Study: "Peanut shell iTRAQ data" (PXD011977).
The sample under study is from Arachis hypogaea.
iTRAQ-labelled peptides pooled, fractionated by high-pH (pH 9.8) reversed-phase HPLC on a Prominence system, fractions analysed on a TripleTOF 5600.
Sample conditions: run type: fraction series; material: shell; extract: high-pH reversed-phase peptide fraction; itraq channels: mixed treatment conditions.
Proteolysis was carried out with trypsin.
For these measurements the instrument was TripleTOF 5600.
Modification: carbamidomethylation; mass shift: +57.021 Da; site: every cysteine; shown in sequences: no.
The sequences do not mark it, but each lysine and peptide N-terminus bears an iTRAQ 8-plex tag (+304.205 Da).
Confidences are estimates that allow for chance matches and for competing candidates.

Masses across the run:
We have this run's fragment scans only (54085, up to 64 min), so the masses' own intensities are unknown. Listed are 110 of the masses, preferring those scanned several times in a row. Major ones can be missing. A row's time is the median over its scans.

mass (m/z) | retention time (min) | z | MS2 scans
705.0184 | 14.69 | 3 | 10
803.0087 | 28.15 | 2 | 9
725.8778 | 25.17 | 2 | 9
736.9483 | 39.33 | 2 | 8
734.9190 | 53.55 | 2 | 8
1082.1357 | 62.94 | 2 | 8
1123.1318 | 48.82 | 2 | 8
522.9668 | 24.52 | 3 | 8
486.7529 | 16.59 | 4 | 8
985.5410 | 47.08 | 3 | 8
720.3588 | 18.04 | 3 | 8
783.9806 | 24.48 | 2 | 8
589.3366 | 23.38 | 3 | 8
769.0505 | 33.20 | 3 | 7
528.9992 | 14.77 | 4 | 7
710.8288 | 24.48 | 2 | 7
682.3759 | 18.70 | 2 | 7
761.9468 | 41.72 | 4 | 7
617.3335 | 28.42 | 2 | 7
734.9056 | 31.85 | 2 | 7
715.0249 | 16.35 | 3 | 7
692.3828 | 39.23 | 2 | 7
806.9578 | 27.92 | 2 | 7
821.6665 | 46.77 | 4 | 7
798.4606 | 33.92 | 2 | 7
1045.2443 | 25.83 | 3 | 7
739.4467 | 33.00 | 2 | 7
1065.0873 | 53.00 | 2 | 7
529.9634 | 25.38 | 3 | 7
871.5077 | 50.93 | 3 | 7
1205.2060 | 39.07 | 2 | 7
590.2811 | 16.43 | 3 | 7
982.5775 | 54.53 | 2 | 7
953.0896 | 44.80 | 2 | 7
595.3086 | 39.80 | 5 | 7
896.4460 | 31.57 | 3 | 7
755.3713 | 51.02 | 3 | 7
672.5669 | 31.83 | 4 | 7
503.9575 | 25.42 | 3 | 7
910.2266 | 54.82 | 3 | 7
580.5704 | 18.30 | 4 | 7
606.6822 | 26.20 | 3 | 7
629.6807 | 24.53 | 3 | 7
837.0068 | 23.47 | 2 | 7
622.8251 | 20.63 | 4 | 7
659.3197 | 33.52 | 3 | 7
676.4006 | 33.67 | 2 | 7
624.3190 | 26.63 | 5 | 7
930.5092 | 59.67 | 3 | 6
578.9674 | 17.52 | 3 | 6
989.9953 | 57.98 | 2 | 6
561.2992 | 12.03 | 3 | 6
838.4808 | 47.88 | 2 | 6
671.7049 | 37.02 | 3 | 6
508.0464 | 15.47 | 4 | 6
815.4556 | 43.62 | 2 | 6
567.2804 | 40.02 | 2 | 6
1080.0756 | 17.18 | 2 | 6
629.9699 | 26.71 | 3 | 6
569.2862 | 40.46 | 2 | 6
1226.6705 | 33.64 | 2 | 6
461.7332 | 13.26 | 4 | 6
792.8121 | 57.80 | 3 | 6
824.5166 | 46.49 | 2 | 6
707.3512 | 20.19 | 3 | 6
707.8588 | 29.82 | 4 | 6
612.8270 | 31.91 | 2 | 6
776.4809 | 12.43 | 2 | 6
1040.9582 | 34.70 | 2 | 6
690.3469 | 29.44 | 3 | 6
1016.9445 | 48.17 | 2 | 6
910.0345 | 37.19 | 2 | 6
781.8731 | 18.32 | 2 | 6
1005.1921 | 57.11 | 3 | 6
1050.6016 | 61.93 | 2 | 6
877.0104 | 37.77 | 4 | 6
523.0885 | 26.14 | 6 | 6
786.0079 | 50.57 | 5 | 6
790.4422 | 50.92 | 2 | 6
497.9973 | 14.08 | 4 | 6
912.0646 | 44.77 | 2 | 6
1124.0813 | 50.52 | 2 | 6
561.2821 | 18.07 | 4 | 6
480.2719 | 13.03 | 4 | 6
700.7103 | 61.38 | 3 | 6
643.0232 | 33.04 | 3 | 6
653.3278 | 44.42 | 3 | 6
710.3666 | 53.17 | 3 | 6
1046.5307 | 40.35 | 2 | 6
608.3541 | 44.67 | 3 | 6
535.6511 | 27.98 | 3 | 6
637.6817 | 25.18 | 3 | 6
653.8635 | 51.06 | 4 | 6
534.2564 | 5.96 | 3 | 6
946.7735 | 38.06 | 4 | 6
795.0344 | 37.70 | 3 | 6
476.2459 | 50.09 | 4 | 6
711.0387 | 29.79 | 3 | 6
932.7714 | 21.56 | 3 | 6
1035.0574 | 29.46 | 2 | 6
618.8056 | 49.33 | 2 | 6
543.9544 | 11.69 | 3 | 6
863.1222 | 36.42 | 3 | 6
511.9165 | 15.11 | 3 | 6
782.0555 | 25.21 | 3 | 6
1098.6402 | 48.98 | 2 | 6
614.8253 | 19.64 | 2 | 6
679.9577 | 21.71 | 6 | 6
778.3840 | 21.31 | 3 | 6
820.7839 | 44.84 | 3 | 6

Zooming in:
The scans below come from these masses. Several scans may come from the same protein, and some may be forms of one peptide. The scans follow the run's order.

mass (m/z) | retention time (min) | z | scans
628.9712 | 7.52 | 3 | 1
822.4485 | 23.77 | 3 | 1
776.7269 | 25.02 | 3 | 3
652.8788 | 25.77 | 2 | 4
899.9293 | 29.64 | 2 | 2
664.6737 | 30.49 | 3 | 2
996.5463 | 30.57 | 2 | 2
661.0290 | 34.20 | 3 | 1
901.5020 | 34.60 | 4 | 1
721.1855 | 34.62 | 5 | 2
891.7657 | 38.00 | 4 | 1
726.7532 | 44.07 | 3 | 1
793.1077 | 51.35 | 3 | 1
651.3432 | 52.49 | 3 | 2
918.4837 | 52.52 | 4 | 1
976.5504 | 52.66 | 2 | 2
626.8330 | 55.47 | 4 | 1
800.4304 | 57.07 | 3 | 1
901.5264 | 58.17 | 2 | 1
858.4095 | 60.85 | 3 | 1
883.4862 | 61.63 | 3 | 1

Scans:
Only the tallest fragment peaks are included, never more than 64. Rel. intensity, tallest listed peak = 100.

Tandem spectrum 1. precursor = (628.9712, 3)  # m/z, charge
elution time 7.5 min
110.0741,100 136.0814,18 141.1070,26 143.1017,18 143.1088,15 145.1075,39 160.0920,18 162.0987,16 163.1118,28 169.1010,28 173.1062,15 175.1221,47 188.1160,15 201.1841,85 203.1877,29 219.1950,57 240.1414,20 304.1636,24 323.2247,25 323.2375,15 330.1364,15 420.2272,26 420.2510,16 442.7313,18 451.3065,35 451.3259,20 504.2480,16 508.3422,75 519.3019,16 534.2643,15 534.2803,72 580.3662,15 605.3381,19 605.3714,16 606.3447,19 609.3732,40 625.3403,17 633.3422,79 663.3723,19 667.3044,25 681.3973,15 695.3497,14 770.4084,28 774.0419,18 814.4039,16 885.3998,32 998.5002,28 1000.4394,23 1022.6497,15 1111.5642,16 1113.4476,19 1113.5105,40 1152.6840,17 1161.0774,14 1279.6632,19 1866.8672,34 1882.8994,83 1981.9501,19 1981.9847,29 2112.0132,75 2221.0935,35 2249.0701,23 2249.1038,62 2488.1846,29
Best hit: DNVHNNAFYAEER isolated at M+2 (prob. 95%)
Matched peaks: imm(H) (110.0741) | y1 (175.1221) | y2 (304.1636) | b5++ (442.7313) | y4 (504.2480) | b2 (534.2803) | b3 (633.3422) | y5 (667.3044) | b4 (770.4084) | y7 (885.3998) | b6 (998.5002) | y9 (1113.5105) | prec (1882.8994)

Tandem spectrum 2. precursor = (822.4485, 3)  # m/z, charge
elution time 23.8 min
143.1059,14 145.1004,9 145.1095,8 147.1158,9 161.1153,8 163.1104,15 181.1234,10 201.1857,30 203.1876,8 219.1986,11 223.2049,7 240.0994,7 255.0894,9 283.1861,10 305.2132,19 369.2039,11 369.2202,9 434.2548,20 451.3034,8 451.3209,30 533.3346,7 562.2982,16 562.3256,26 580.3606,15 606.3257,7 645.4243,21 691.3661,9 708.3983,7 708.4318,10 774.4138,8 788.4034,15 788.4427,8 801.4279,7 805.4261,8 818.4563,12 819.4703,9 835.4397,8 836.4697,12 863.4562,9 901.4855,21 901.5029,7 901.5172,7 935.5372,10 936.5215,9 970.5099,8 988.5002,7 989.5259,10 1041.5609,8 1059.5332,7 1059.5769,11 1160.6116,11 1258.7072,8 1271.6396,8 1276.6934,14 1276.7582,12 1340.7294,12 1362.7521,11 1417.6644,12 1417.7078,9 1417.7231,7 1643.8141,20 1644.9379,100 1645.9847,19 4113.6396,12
Best hit: EQPEISATEQIVQQEK (prob. 99%)
Matched peaks: tag ion (305.2132) | b1 (434.2548) | y1 (451.3209) | y2 (580.3606) | y3 (708.4318) | y11-NH3++ (774.4138) | b4 (788.4034) | y4-H2O (818.4563) | y4 (836.4697) | b5 (901.4855) | y5 (935.5372) | b6-H2O (970.5099) | b7-H2O (1041.5609) | b7 (1059.5769) | b8 (1160.6116) | b9-H2O (1271.6396) | b10 (1417.7078)

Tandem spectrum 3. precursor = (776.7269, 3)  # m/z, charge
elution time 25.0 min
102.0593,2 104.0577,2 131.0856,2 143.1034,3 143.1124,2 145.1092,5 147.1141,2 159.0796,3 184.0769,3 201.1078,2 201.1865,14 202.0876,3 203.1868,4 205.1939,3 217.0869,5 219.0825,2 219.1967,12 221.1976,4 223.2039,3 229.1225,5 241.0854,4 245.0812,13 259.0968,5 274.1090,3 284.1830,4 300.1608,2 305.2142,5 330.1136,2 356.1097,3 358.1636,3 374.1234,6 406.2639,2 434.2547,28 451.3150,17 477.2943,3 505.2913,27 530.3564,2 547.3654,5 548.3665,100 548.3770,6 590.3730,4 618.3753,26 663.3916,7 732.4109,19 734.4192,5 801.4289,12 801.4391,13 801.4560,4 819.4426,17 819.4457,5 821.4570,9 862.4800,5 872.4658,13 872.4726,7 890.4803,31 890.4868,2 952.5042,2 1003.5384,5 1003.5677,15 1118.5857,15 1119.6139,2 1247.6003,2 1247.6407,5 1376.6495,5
Best hit: EALNSALDEEMSADPK (prob. 99%)
Matched peaks: a1 (406.2639) | b1 (434.2547) | y1 (451.3150) | a2 (477.2943) | b2 (505.2913) | y2-H2O (530.3564) | y2 (548.3665) | a3 (590.3730) | b3 (618.3753) | y3 (663.3916) | b4 (732.4109) | y4 (734.4192) | b5-H2O (801.4391) | b5 (819.4457) | y5 (821.4570) | b6-H2O (872.4726) | b6 (890.4868) | y6 (952.5042) | b7 (1003.5677) | b8 (1118.5857) | b9 (1247.6407) | b10 (1376.6495)

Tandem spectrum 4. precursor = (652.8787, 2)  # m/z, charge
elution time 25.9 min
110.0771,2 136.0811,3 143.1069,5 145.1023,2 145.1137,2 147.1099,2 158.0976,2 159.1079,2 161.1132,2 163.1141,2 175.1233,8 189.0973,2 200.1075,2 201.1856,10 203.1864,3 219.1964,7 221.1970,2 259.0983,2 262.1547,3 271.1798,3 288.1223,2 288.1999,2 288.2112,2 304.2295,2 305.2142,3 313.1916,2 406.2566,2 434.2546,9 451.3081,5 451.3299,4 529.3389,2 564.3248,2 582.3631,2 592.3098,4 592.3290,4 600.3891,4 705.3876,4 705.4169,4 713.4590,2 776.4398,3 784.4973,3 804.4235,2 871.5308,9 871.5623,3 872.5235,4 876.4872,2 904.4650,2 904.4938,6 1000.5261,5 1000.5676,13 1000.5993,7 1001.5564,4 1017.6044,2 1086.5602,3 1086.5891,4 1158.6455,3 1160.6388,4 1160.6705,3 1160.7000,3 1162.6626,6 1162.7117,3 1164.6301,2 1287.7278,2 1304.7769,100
Best hit: ESAIAQIIR (prob. 99%)
Matched peaks: y2-NH3 (271.1798) | y2 (288.1999) | a1 (406.2566) | b1 (434.2546) | y4 (529.3389) | a3 (564.3248) | b3 (592.3290) | y5 (600.3891) | b4 (705.4169) | y6 (713.4590) | b5 (776.4398) | y7 (784.4973) | y8 (871.5308) | b6 (904.4938) | b7-NH3 (1000.5676) | b7 (1017.6044) | prec (1304.7769)

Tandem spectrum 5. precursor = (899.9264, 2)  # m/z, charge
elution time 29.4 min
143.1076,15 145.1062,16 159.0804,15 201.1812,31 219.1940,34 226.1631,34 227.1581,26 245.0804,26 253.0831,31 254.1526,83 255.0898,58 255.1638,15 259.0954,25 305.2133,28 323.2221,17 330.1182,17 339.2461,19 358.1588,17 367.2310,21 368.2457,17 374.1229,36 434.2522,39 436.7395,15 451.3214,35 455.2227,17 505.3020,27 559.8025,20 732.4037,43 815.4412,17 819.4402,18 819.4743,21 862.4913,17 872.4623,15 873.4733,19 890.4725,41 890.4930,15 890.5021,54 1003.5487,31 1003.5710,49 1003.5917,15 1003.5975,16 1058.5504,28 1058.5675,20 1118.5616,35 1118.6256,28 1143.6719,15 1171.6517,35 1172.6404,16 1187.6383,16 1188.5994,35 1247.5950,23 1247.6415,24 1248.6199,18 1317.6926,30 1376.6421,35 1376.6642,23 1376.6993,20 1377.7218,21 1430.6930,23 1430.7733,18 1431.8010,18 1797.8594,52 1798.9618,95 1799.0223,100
Compared with scan 3, the neutral mass is about 529.32 Da lighter. Shared peaks include scan 3's b1, b2, b5, b6, b7 and b9.
Best hit: EALNSALDEEMSAD (prob. 75%)
Matched peaks: tag ion (305.2133) | b1 (434.2522) | b2 (505.3020) | b5 (819.4402) | a6 (862.4913) | b6-H2O (872.4623) | b6-NH3 (873.4733) | b6 (890.4930) | b7 (1003.5710) | b9 (1247.6415) | b10 (1376.6993)

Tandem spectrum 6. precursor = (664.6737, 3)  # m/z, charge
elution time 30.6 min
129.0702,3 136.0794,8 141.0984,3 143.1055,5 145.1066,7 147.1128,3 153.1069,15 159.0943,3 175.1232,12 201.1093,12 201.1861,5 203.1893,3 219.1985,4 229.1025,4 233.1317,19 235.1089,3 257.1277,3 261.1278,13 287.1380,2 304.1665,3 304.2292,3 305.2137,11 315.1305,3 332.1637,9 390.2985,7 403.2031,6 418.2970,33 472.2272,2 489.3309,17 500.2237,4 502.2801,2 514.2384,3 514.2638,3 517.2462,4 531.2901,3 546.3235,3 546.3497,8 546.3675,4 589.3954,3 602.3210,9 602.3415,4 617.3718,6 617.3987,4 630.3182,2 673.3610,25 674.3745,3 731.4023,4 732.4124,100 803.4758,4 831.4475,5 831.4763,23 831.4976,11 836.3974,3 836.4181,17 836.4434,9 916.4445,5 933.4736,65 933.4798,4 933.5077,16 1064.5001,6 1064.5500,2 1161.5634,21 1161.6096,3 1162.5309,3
Best hit: IAGADVPMPYAANLER (prob. 99%)
Matched peaks: int YA (235.1089) | y2-NH3 (287.1380) | y2 (304.1665) | tag ion (305.2137) | int AGAD (315.1305) | a1 (390.2985) | b1 (418.2970) | b2 (489.3309) | y4-NH3 (514.2638) | y4 (531.2901) | b3 (546.3497) | a4 (589.3954) | y5 (602.3210) | b4 (617.3987) | int PYAANL (630.3182) | y6 (673.3610) | b5 (732.4124) | b6 (831.4976) | y7 (836.4181) | y8-NH3 (916.4445) | y8 (933.4798) | y9 (1064.5001) | y10 (1161.5634)

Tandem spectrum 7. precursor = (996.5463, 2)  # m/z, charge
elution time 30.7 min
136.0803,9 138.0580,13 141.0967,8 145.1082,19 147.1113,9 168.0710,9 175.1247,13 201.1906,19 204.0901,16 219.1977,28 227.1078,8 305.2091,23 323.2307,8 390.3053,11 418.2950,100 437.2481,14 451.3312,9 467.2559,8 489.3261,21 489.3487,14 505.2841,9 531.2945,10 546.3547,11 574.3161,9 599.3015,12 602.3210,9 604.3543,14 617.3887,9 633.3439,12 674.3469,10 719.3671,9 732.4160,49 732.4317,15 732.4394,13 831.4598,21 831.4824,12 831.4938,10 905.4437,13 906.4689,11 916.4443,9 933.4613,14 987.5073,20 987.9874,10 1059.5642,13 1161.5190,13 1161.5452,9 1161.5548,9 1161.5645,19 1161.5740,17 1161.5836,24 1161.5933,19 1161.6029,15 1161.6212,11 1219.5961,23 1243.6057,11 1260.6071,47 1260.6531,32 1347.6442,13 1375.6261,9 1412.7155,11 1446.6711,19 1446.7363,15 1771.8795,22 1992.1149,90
The same neutral mass as scan 6, in a different charge state and at about the same time. The peaks in common include scan 6's b3, b4, b5, b6, y4, y5, y8 and y10.
Best hit: IAGADVPMPYAANLER (prob. 99%)
Matched peaks: tag ion (305.2091) | a1 (390.3053) | b1 (418.2950) | b2 (489.3261) | y4 (531.2945) | b3 (546.3547) | y5 (602.3210) | b4 (617.3887) | b5 (732.4160) | b6 (831.4824) | y8-NH3 (916.4443) | y8 (933.4613) | prec-H2O++ (987.5073) | b8 (1059.5642) | y10 (1161.5740) | y11-NH3 (1243.6057) | y11 (1260.6531) | y13 (1446.6711)

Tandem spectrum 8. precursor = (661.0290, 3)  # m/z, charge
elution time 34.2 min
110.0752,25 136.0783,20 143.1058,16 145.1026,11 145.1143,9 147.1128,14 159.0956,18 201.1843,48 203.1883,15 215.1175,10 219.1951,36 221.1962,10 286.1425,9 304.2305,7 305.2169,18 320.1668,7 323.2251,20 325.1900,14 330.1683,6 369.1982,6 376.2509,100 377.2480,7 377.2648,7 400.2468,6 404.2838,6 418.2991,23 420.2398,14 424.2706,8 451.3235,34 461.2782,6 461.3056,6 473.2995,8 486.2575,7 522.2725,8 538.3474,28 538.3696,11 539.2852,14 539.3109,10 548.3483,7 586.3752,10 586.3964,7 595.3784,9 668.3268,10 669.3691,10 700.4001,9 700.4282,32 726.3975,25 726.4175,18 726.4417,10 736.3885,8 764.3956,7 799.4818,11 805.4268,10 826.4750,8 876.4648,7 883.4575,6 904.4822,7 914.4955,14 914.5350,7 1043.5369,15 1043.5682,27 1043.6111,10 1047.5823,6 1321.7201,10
Best hit: APINVDELVGMSK (prob. 99%)
Matched peaks: int PIN (325.1900) | b1 (376.2509) | y1 (451.3235) | y6-NH3++ (461.2782) | b2 (473.2995) | y2 (538.3474) | int PINVD (539.2852) | b3 (586.3964) | int PINVDE (668.3268) | b4 (700.4282) | y4 (726.4175) | b6 (914.5350) | b7 (1043.5682)

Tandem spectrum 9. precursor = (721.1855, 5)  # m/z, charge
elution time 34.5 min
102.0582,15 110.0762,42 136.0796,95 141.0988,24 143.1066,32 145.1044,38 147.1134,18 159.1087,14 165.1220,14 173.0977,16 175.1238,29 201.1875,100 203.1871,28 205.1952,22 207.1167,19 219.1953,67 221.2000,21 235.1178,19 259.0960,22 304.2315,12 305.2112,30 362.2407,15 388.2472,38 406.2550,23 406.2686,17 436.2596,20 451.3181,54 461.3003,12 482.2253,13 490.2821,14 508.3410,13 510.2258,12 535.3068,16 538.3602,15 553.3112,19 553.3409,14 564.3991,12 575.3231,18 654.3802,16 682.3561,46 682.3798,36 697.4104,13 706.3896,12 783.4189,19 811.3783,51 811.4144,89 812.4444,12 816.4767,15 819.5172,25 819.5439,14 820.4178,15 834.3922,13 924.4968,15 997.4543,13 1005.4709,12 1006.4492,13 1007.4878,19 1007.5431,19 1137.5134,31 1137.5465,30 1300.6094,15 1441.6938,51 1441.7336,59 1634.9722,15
Best hit: TFEELTAAYESGEVHPGDLKPALSK (prob. 90%)
Matched peaks: tag ion (305.2112) | b1 (406.2550) | y1 (451.3181) | y2 (538.3602) | a3 (654.3802) | b3 (682.3798) | a4 (783.4189) | b4 (811.4144) | y17+++ (812.4444) | y5 (819.5172) | b5 (924.4968) | b6-H2O (1007.5431) | b10-H2O (1441.7336)

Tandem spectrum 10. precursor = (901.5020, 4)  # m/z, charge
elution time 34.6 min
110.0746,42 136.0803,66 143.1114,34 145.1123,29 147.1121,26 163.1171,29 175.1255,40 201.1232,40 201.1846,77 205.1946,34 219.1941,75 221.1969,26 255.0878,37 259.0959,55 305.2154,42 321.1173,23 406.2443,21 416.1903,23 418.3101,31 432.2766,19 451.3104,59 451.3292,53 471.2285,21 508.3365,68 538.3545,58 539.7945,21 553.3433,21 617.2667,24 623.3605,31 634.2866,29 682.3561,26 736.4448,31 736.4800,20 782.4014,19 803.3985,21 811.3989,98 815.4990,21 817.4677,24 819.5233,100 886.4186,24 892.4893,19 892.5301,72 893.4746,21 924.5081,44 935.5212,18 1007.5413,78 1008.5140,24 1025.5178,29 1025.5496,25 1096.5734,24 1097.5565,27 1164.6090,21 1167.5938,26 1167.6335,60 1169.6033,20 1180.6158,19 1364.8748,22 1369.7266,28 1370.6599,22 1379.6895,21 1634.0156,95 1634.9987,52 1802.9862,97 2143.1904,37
Best hit: TFEELTAAYESGEVHPGDLKPALSK isolated at M+1 (prob. 90%)
Matched peaks: y1 (451.3104) | y2 (538.3545) | b4 (811.3989) | y5 (819.5233) | y20+++ (893.4746) | b5 (924.5081) | b6-H2O (1007.5413) | b6 (1025.5496) | b7 (1096.5734) | b8 (1167.6335) | y10 (1634.0156) | y15 (2143.1904)

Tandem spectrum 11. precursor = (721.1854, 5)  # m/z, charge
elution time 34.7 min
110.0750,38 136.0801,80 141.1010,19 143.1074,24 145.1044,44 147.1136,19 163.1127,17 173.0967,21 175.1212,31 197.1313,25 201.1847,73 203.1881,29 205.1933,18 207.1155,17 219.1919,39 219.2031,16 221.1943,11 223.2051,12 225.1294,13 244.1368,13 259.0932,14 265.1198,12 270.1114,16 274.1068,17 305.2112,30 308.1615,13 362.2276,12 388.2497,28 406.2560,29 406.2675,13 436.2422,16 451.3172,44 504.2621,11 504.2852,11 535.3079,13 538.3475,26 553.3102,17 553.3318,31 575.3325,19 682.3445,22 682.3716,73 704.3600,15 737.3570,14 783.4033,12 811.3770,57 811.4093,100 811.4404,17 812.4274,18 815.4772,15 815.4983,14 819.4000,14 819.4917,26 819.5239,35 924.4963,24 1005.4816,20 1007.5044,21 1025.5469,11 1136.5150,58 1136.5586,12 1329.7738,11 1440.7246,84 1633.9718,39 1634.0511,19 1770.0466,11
The same precursor as scan 9 and at about the same time. Recurring here: scan 9's b1, b3, b4, b5, y1, y2 and y5.
Best hit: TFEELTAAYESGEVHPGDLKPALSK (prob. 90%)
Matched peaks: tag ion (305.2112) | b1 (406.2560) | y1 (451.3172) | b2-H2O (535.3079) | y2 (538.3475) | b2 (553.3318) | b3 (682.3716) | b4 (811.4093) | y5 (819.5239) | b5 (924.4963) | b6 (1025.5469) | b21++ (1440.7246)

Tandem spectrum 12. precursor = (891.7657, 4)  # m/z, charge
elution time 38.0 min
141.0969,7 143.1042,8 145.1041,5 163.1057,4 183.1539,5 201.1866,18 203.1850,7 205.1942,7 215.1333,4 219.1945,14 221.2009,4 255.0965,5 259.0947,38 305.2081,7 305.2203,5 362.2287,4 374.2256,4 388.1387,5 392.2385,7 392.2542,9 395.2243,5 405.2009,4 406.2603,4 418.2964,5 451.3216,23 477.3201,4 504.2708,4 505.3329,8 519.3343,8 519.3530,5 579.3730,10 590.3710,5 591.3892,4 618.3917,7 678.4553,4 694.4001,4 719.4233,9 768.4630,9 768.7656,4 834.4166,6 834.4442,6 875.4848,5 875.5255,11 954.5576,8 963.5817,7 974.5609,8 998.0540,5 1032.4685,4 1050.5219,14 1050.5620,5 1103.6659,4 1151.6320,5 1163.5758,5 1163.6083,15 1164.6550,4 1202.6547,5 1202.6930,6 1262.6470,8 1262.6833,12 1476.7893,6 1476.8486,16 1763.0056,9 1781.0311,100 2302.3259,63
Best hit: TLAEN(+0.98)SELVPPLSPGQEIIRPIENPIK (prob. 90%)
Matched peaks: b1 (406.2603) | y1 (451.3216) | b2 (519.3530) | b3 (590.3710) | b4 (719.4233) | b5 (834.4442) | y14++ (954.5576) | b7 (1050.5219) | b8 (1163.6083) | b9 (1262.6833) | y18 (2302.3259)

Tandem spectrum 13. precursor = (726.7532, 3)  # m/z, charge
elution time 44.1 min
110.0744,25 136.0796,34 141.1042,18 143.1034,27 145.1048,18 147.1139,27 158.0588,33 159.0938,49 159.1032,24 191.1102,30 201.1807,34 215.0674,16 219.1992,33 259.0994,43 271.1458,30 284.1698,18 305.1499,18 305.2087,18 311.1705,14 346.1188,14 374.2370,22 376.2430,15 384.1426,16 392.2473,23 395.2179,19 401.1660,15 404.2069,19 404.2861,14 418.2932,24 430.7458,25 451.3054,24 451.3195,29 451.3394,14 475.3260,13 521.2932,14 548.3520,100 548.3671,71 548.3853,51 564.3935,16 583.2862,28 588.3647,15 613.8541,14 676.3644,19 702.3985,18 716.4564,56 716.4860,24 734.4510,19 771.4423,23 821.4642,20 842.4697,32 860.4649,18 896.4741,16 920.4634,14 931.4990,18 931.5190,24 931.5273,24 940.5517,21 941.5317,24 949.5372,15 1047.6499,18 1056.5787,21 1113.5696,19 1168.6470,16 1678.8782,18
Best hit: SPVNSAALSLLSWPK (prob. 99%)
Matched peaks: imm(W) (159.0938) | int PVN (311.1705) | b1 (392.2473) | y1 (451.3195) | y2 (548.3671) | b3 (588.3647) | b4 (702.3985) | y3 (734.4510) | b5-H2O (771.4423) | b6-H2O (842.4697) | b6 (860.4649) | b7 (931.5190) | y6 (1047.6499)

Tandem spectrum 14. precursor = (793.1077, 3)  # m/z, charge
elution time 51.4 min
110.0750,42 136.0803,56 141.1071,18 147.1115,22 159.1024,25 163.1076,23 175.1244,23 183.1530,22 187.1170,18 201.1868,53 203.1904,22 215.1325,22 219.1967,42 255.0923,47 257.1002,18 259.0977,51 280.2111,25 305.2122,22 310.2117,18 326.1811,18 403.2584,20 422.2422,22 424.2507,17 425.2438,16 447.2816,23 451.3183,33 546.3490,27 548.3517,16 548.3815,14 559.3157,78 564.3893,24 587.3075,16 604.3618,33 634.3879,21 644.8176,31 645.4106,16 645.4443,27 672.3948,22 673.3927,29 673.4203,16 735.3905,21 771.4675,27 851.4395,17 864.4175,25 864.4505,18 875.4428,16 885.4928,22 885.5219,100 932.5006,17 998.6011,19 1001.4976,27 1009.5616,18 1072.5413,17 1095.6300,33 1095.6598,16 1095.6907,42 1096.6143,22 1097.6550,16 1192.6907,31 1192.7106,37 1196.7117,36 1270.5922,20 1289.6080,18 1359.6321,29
Best hit: GIEMEHATDALIDLIK (prob. 90%)
Matched peaks: tag ion (305.2122) | y1 (451.3183) | b8++ (587.3075) | b3 (604.3618) | b9++ (644.8176) | b4 (735.3905) | b5 (864.4505) | b6 (1001.4976) | b7 (1072.5413) | b9-H2O (1270.5922) | b10 (1359.6321)

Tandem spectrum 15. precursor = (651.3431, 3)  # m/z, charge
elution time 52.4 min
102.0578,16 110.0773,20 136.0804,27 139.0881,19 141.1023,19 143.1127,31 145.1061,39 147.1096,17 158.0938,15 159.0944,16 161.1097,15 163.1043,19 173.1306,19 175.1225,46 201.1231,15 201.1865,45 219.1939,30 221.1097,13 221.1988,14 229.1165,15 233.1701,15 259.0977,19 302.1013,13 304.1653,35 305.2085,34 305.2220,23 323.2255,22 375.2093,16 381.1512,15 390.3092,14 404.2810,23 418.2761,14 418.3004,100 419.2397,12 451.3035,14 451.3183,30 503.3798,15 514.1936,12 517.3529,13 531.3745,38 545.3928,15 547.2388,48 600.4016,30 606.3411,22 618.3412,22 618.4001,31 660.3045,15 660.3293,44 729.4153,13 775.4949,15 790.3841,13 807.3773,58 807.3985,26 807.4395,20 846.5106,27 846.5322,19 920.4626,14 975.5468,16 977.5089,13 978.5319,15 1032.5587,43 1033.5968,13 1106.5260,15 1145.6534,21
Best hit: LLSLDEGLFLNEER (prob. 99%)
Matched peaks: y1-NH3 (158.0938) | y2 (304.1653) | a1 (390.3092) | b1 (418.3004) | a2 (503.3798) | b2 (531.3745) | y4 (547.2388) | b3-H2O (600.4016) | y5 (660.3293) | y6-NH3 (790.3841) | y6 (807.3985) | b5 (846.5322) | y8 (977.5089) | y9 (1106.5260) | b8 (1145.6534)

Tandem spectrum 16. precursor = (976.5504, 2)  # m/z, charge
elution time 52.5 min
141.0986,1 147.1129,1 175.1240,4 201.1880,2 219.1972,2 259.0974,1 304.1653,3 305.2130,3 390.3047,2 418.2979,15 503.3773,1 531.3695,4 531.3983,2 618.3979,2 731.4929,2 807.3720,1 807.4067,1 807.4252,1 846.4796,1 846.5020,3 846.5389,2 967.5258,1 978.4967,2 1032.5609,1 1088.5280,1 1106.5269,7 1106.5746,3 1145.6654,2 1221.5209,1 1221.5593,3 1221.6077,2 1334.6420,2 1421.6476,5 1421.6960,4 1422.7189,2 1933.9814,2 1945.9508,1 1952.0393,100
The same neutral mass as scan 15, at another charge and at about the same time. The peaks in common include that scan's b1, b5, b8, y2, y6 and y9.
Best hit: LLSLDEGLFLNEER (prob. 99%)
Matched peaks: y2 (304.1653) | tag ion (305.2130) | a1 (390.3047) | b1 (418.2979) | a2 (503.3773) | b4 (731.4929) | y6 (807.4067) | b5 (846.5389) | prec-H2O++ (967.5258) | y9-H2O (1088.5280) | y9 (1106.5269) | b8 (1145.6654) | y10 (1221.5593) | y11 (1334.6420) | y12 (1421.6960)

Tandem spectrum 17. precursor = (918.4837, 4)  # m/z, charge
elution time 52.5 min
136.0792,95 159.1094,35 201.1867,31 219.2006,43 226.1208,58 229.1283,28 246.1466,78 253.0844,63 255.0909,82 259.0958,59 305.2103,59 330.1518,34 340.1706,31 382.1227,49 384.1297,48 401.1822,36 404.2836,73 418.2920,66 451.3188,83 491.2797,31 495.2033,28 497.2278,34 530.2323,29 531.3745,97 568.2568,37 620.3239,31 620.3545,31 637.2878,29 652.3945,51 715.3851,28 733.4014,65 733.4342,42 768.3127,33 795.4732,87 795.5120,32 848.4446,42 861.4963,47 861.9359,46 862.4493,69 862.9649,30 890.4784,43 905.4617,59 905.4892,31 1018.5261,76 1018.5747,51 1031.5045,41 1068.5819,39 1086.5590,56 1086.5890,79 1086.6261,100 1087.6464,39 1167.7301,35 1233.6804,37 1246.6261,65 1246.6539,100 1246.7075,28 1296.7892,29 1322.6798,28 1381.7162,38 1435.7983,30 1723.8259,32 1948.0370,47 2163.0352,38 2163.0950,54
Best hit: WEIN(+0.98)GLVEYVTGGPQPGGMFFPVTHGIHAVR (prob. 35%)
Matched peaks: tag ion (305.2103) | b2 (620.3239) | y6 (652.3945) | b4 (848.4446) | y16++ (861.9359) | y8 (890.4784) | b5 (905.4617) | y10 (1086.6261) | y11 (1233.6804) | b8 (1246.6539) | y18 (1948.0370) | y21 (2163.0950)

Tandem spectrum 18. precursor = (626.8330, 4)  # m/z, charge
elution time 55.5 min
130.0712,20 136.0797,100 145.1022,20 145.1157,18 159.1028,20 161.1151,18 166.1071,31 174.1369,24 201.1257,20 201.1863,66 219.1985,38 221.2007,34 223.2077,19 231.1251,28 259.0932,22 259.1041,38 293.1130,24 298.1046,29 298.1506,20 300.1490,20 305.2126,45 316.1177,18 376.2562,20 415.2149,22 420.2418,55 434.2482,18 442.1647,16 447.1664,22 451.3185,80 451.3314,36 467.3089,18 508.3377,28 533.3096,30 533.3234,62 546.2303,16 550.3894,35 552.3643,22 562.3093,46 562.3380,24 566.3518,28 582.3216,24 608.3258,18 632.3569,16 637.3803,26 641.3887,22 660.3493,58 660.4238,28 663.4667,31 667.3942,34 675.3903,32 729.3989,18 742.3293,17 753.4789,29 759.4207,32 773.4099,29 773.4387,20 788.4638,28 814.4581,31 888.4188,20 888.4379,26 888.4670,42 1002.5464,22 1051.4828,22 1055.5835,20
Best hit: DLPEEYLGSLYEQIVK (prob. 90%)
Matched peaks: tag ion (305.2126) | b1 (420.2418) | y1 (451.3185) | y6-H2O++ (533.3096) | b2 (533.3234) | y2 (550.3894) | y3 (663.4667) | b4 (759.4207) | b5 (888.4670)

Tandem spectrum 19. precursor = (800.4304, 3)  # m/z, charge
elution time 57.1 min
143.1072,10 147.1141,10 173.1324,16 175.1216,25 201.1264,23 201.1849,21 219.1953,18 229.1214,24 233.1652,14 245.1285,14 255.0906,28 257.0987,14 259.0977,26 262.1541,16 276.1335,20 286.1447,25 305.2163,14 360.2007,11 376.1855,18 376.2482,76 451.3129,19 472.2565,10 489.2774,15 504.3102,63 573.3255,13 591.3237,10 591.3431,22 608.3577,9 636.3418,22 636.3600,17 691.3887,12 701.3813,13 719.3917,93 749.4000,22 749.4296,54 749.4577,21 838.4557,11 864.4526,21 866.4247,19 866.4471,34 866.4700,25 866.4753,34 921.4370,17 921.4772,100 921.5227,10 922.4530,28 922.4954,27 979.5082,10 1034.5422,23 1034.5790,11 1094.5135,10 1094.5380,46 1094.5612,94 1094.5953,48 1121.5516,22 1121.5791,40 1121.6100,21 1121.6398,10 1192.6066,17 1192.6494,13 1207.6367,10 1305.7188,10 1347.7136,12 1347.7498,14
Best hit: AQSQFLDLASIGDLFQVSR (prob. 99%)
Matched peaks: y1 (175.1216) | y2-NH3 (245.1285) | y2 (262.1541) | int QF (276.1335) | tag ion (305.2163) | int FLD (376.1855) | b1 (376.2482) | y4-NH3 (472.2565) | y4 (489.2774) | b2 (504.3102) | b3-H2O (573.3255) | b3 (591.3431) | y5 (636.3418) | b4-H2O (701.3813) | b4 (719.3917) | y6 (749.4296) | y7 (864.4526) | b5 (866.4700) | y8 (921.4772) | y9 (1034.5790) | b7 (1094.5953) | y10 (1121.6100) | y11 (1192.6494) | y12 (1305.7188) | b10-H2O (1347.7136)

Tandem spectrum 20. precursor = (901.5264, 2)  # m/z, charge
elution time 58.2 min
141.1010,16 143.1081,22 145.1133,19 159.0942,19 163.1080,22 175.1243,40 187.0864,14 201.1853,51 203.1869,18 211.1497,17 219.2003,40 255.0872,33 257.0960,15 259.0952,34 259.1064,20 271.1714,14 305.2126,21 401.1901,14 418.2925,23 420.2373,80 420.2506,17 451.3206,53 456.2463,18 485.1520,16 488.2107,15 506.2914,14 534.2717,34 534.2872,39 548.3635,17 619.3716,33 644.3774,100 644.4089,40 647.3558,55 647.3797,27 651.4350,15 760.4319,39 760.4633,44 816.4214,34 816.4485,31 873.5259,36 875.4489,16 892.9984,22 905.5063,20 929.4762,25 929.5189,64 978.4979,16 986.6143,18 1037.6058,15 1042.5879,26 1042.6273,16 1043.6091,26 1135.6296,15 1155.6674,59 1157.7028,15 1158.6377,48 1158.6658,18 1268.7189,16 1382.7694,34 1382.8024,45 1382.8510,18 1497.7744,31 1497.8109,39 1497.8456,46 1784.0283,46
Best hit: DNLLILGDWLGLR (prob. 99%)
Matched peaks: imm(W) (159.0942) | y2-NH3 (271.1714) | tag ion (305.2126) | b1 (420.2373) | a2 (506.2914) | b2 (534.2872) | a3 (619.3716) | y5 (644.3774) | b3 (647.3558) | b4 (760.4633) | y7 (816.4485) | b5 (873.5259) | prec-NH3++ (892.9984) | y8 (929.5189) | b6 (986.6143) | y9 (1042.5879) | y10 (1155.6674) | b8 (1158.6658) | y12 (1382.8024) | b11-NH3 (1497.8109)

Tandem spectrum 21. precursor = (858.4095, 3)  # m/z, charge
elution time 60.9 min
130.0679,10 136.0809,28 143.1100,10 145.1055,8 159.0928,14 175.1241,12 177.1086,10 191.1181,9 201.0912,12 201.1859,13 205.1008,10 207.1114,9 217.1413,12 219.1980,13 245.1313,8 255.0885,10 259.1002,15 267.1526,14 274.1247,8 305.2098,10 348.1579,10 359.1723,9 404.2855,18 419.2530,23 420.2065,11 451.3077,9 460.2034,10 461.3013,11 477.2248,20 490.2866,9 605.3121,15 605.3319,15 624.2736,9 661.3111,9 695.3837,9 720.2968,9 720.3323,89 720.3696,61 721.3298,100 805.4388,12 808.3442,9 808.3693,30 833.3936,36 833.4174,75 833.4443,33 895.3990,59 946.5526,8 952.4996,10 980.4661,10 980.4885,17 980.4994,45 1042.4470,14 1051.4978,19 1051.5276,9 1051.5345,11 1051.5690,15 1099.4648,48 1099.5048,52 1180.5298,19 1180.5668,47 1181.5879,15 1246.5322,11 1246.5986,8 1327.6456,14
Best hit: NADDIFAEFFGFSSPFGGMGR (prob. 99%)
Matched peaks: tag ion (305.2098) | b1 (419.2530) | y4 (420.2065) | y5-NH3 (460.2034) | y5 (477.2248) | b2 (490.2866) | b3 (605.3121) | b4 (720.3323) | y7 (721.3298) | y8 (808.3693) | b5 (833.4174) | y9 (895.3990) | a6 (952.4996) | b6 (980.4994) | y19++ (1042.4470) | b7 (1051.5345) | y11 (1099.5048) | b8 (1180.5668) | y12 (1246.5322) | b9 (1327.6456)

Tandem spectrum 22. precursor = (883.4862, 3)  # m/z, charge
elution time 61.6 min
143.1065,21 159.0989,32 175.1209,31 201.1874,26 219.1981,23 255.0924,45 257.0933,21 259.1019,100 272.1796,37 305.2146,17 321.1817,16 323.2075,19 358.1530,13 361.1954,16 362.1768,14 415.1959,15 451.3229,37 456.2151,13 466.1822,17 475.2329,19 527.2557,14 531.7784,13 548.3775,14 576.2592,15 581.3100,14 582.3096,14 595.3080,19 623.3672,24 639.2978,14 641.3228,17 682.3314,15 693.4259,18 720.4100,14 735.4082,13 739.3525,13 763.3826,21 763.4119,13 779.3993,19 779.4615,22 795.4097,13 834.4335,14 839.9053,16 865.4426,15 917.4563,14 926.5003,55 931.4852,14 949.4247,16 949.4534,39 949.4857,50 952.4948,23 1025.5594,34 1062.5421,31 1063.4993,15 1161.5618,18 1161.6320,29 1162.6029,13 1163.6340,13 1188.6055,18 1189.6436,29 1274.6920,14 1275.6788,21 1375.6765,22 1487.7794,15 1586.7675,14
Best hit: SLEEADIVLWYVFGVTHIPR (prob. 90%)
Matched peaks: y1 (175.1209) | tag ion (305.2146) | y5 (623.3672) | y12-H2O++ (735.4082) | b4 (763.4119) | y7 (779.4615) | b6-H2O (931.4852) | b6 (949.4857) | b7 (1062.5421) | b8 (1161.6320) | b9 (1274.6920)

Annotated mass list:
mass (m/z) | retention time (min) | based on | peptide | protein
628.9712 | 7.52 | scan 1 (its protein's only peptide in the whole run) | DNVHNNAFYAEER isolated at M+2 | Amine oxidase (A0A444Z768) (rests on one peptide)
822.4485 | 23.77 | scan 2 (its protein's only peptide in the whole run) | EQPEISATEQIVQQEK | RNA helicase (A0A445CYT6) (rests on one peptide)
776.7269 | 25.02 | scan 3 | EALNSALDEEMSADPK | Pyruvate dehydrogenase E1 component subunit beta (A0A444ZM49)
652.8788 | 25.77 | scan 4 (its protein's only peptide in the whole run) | ESAIAQIIR | DUF642 domain-containing protein (A0A444Y1E4) (rests on one peptide)
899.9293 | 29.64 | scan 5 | EALNSALDEEMSAD (uncertain) | Pyruvate dehydrogenase E1 component subunit beta (A0A444ZM49), if the peptide is right
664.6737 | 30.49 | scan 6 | IAGADVPMPYAANLER | Pyruvate dehydrogenase E1 component subunit beta (A0A444ZM49)
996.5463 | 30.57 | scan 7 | IAGADVPMPYAANLER | Pyruvate dehydrogenase E1 component subunit beta (A0A444ZM49)
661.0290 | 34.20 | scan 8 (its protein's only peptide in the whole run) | APINVDELVGMSK | Uncharacterized protein (A0A445ERR5) (rests on one peptide)
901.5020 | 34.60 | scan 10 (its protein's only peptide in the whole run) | TFEELTAAYESGEVHPGDLKPALSK isolated at M+1 | tyrosine--tRNA ligase (A0A445E7G1) (rests on one peptide)
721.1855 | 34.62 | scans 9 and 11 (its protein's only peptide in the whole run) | TFEELTAAYESGEVHPGDLKPALSK | tyrosine--tRNA ligase (A0A445E7G1) (rests on one peptide)
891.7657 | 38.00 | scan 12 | TLAEN(+0.98)SELVPPLSPGQEIIRPIENPIK | dihydroxy-acid dehydratase (A0A445DJW8)
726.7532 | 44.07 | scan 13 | SPVNSAALSLLSWPK | Purple acid phosphatase (A0A445BYH7)
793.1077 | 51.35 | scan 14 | GIEMEHATDALIDLIK | 4-hydroxy-3-methylbut-2-en-1-yl diphosphate synthase (ferredoxin), chloroplastic (A0A445BVW2)
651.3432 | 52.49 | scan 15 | LLSLDEGLFLNEER | Purple acid phosphatase (A0A445BYH7)
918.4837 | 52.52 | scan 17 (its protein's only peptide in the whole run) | WEIN(+0.98)GLVEYVTGGPQPGGMFFPVTHGIHAVR (only a guess) | DUF642 domain-containing protein (A0A444Y1E4), if the peptide is right (rests on one peptide)
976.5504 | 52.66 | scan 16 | LLSLDEGLFLNEER | Purple acid phosphatase (A0A445BYH7)
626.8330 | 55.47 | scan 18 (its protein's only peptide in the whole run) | DLPEEYLGSLYEQIVK | SEC7 domain-containing protein (A0A444YG56) (rests on one peptide)
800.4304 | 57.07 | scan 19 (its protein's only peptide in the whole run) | AQSQFLDLASIGDLFQVSR | Protein kinase domain-containing protein (A0A445AML1) (rests on one peptide)
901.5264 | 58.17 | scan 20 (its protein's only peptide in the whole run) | DNLLILGDWLGLR | PORR domain-containing protein (A0A445CYD8) (rests on one peptide)
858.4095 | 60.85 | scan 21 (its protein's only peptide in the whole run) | NADDIFAEFFGFSSPFGGMGR | J domain-containing protein (A0A445BXJ2) (rests on one peptide)
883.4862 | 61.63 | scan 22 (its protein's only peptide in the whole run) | SLEEADIVLWYVFGVTHIPR | Amine oxidase (A0A444Z768) (rests on one peptide)

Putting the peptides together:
- Scans 1 and 22: 2 peptides of Amine oxidase (Ahy_B05g078475, A0A444Z768). These scans cover residues 595-607 and 709-728 of its 785 residues.
- Scans 3, 6 and 7: 2 peptides of Pyruvate dehydrogenase E1 component subunit beta (Ahy_B04g071998, A0A444ZM49). These scans cover residues 31-46 and 330-345 of its 372 residues. Scan 5 may belong here too.
- Scans 13, 15 and 16: 2 peptides of Purple acid phosphatase (Ahy_A08g040208, A0A445BYH7). These scans cover residues 1011-1025 and 1261-1274 of its 1864 residues.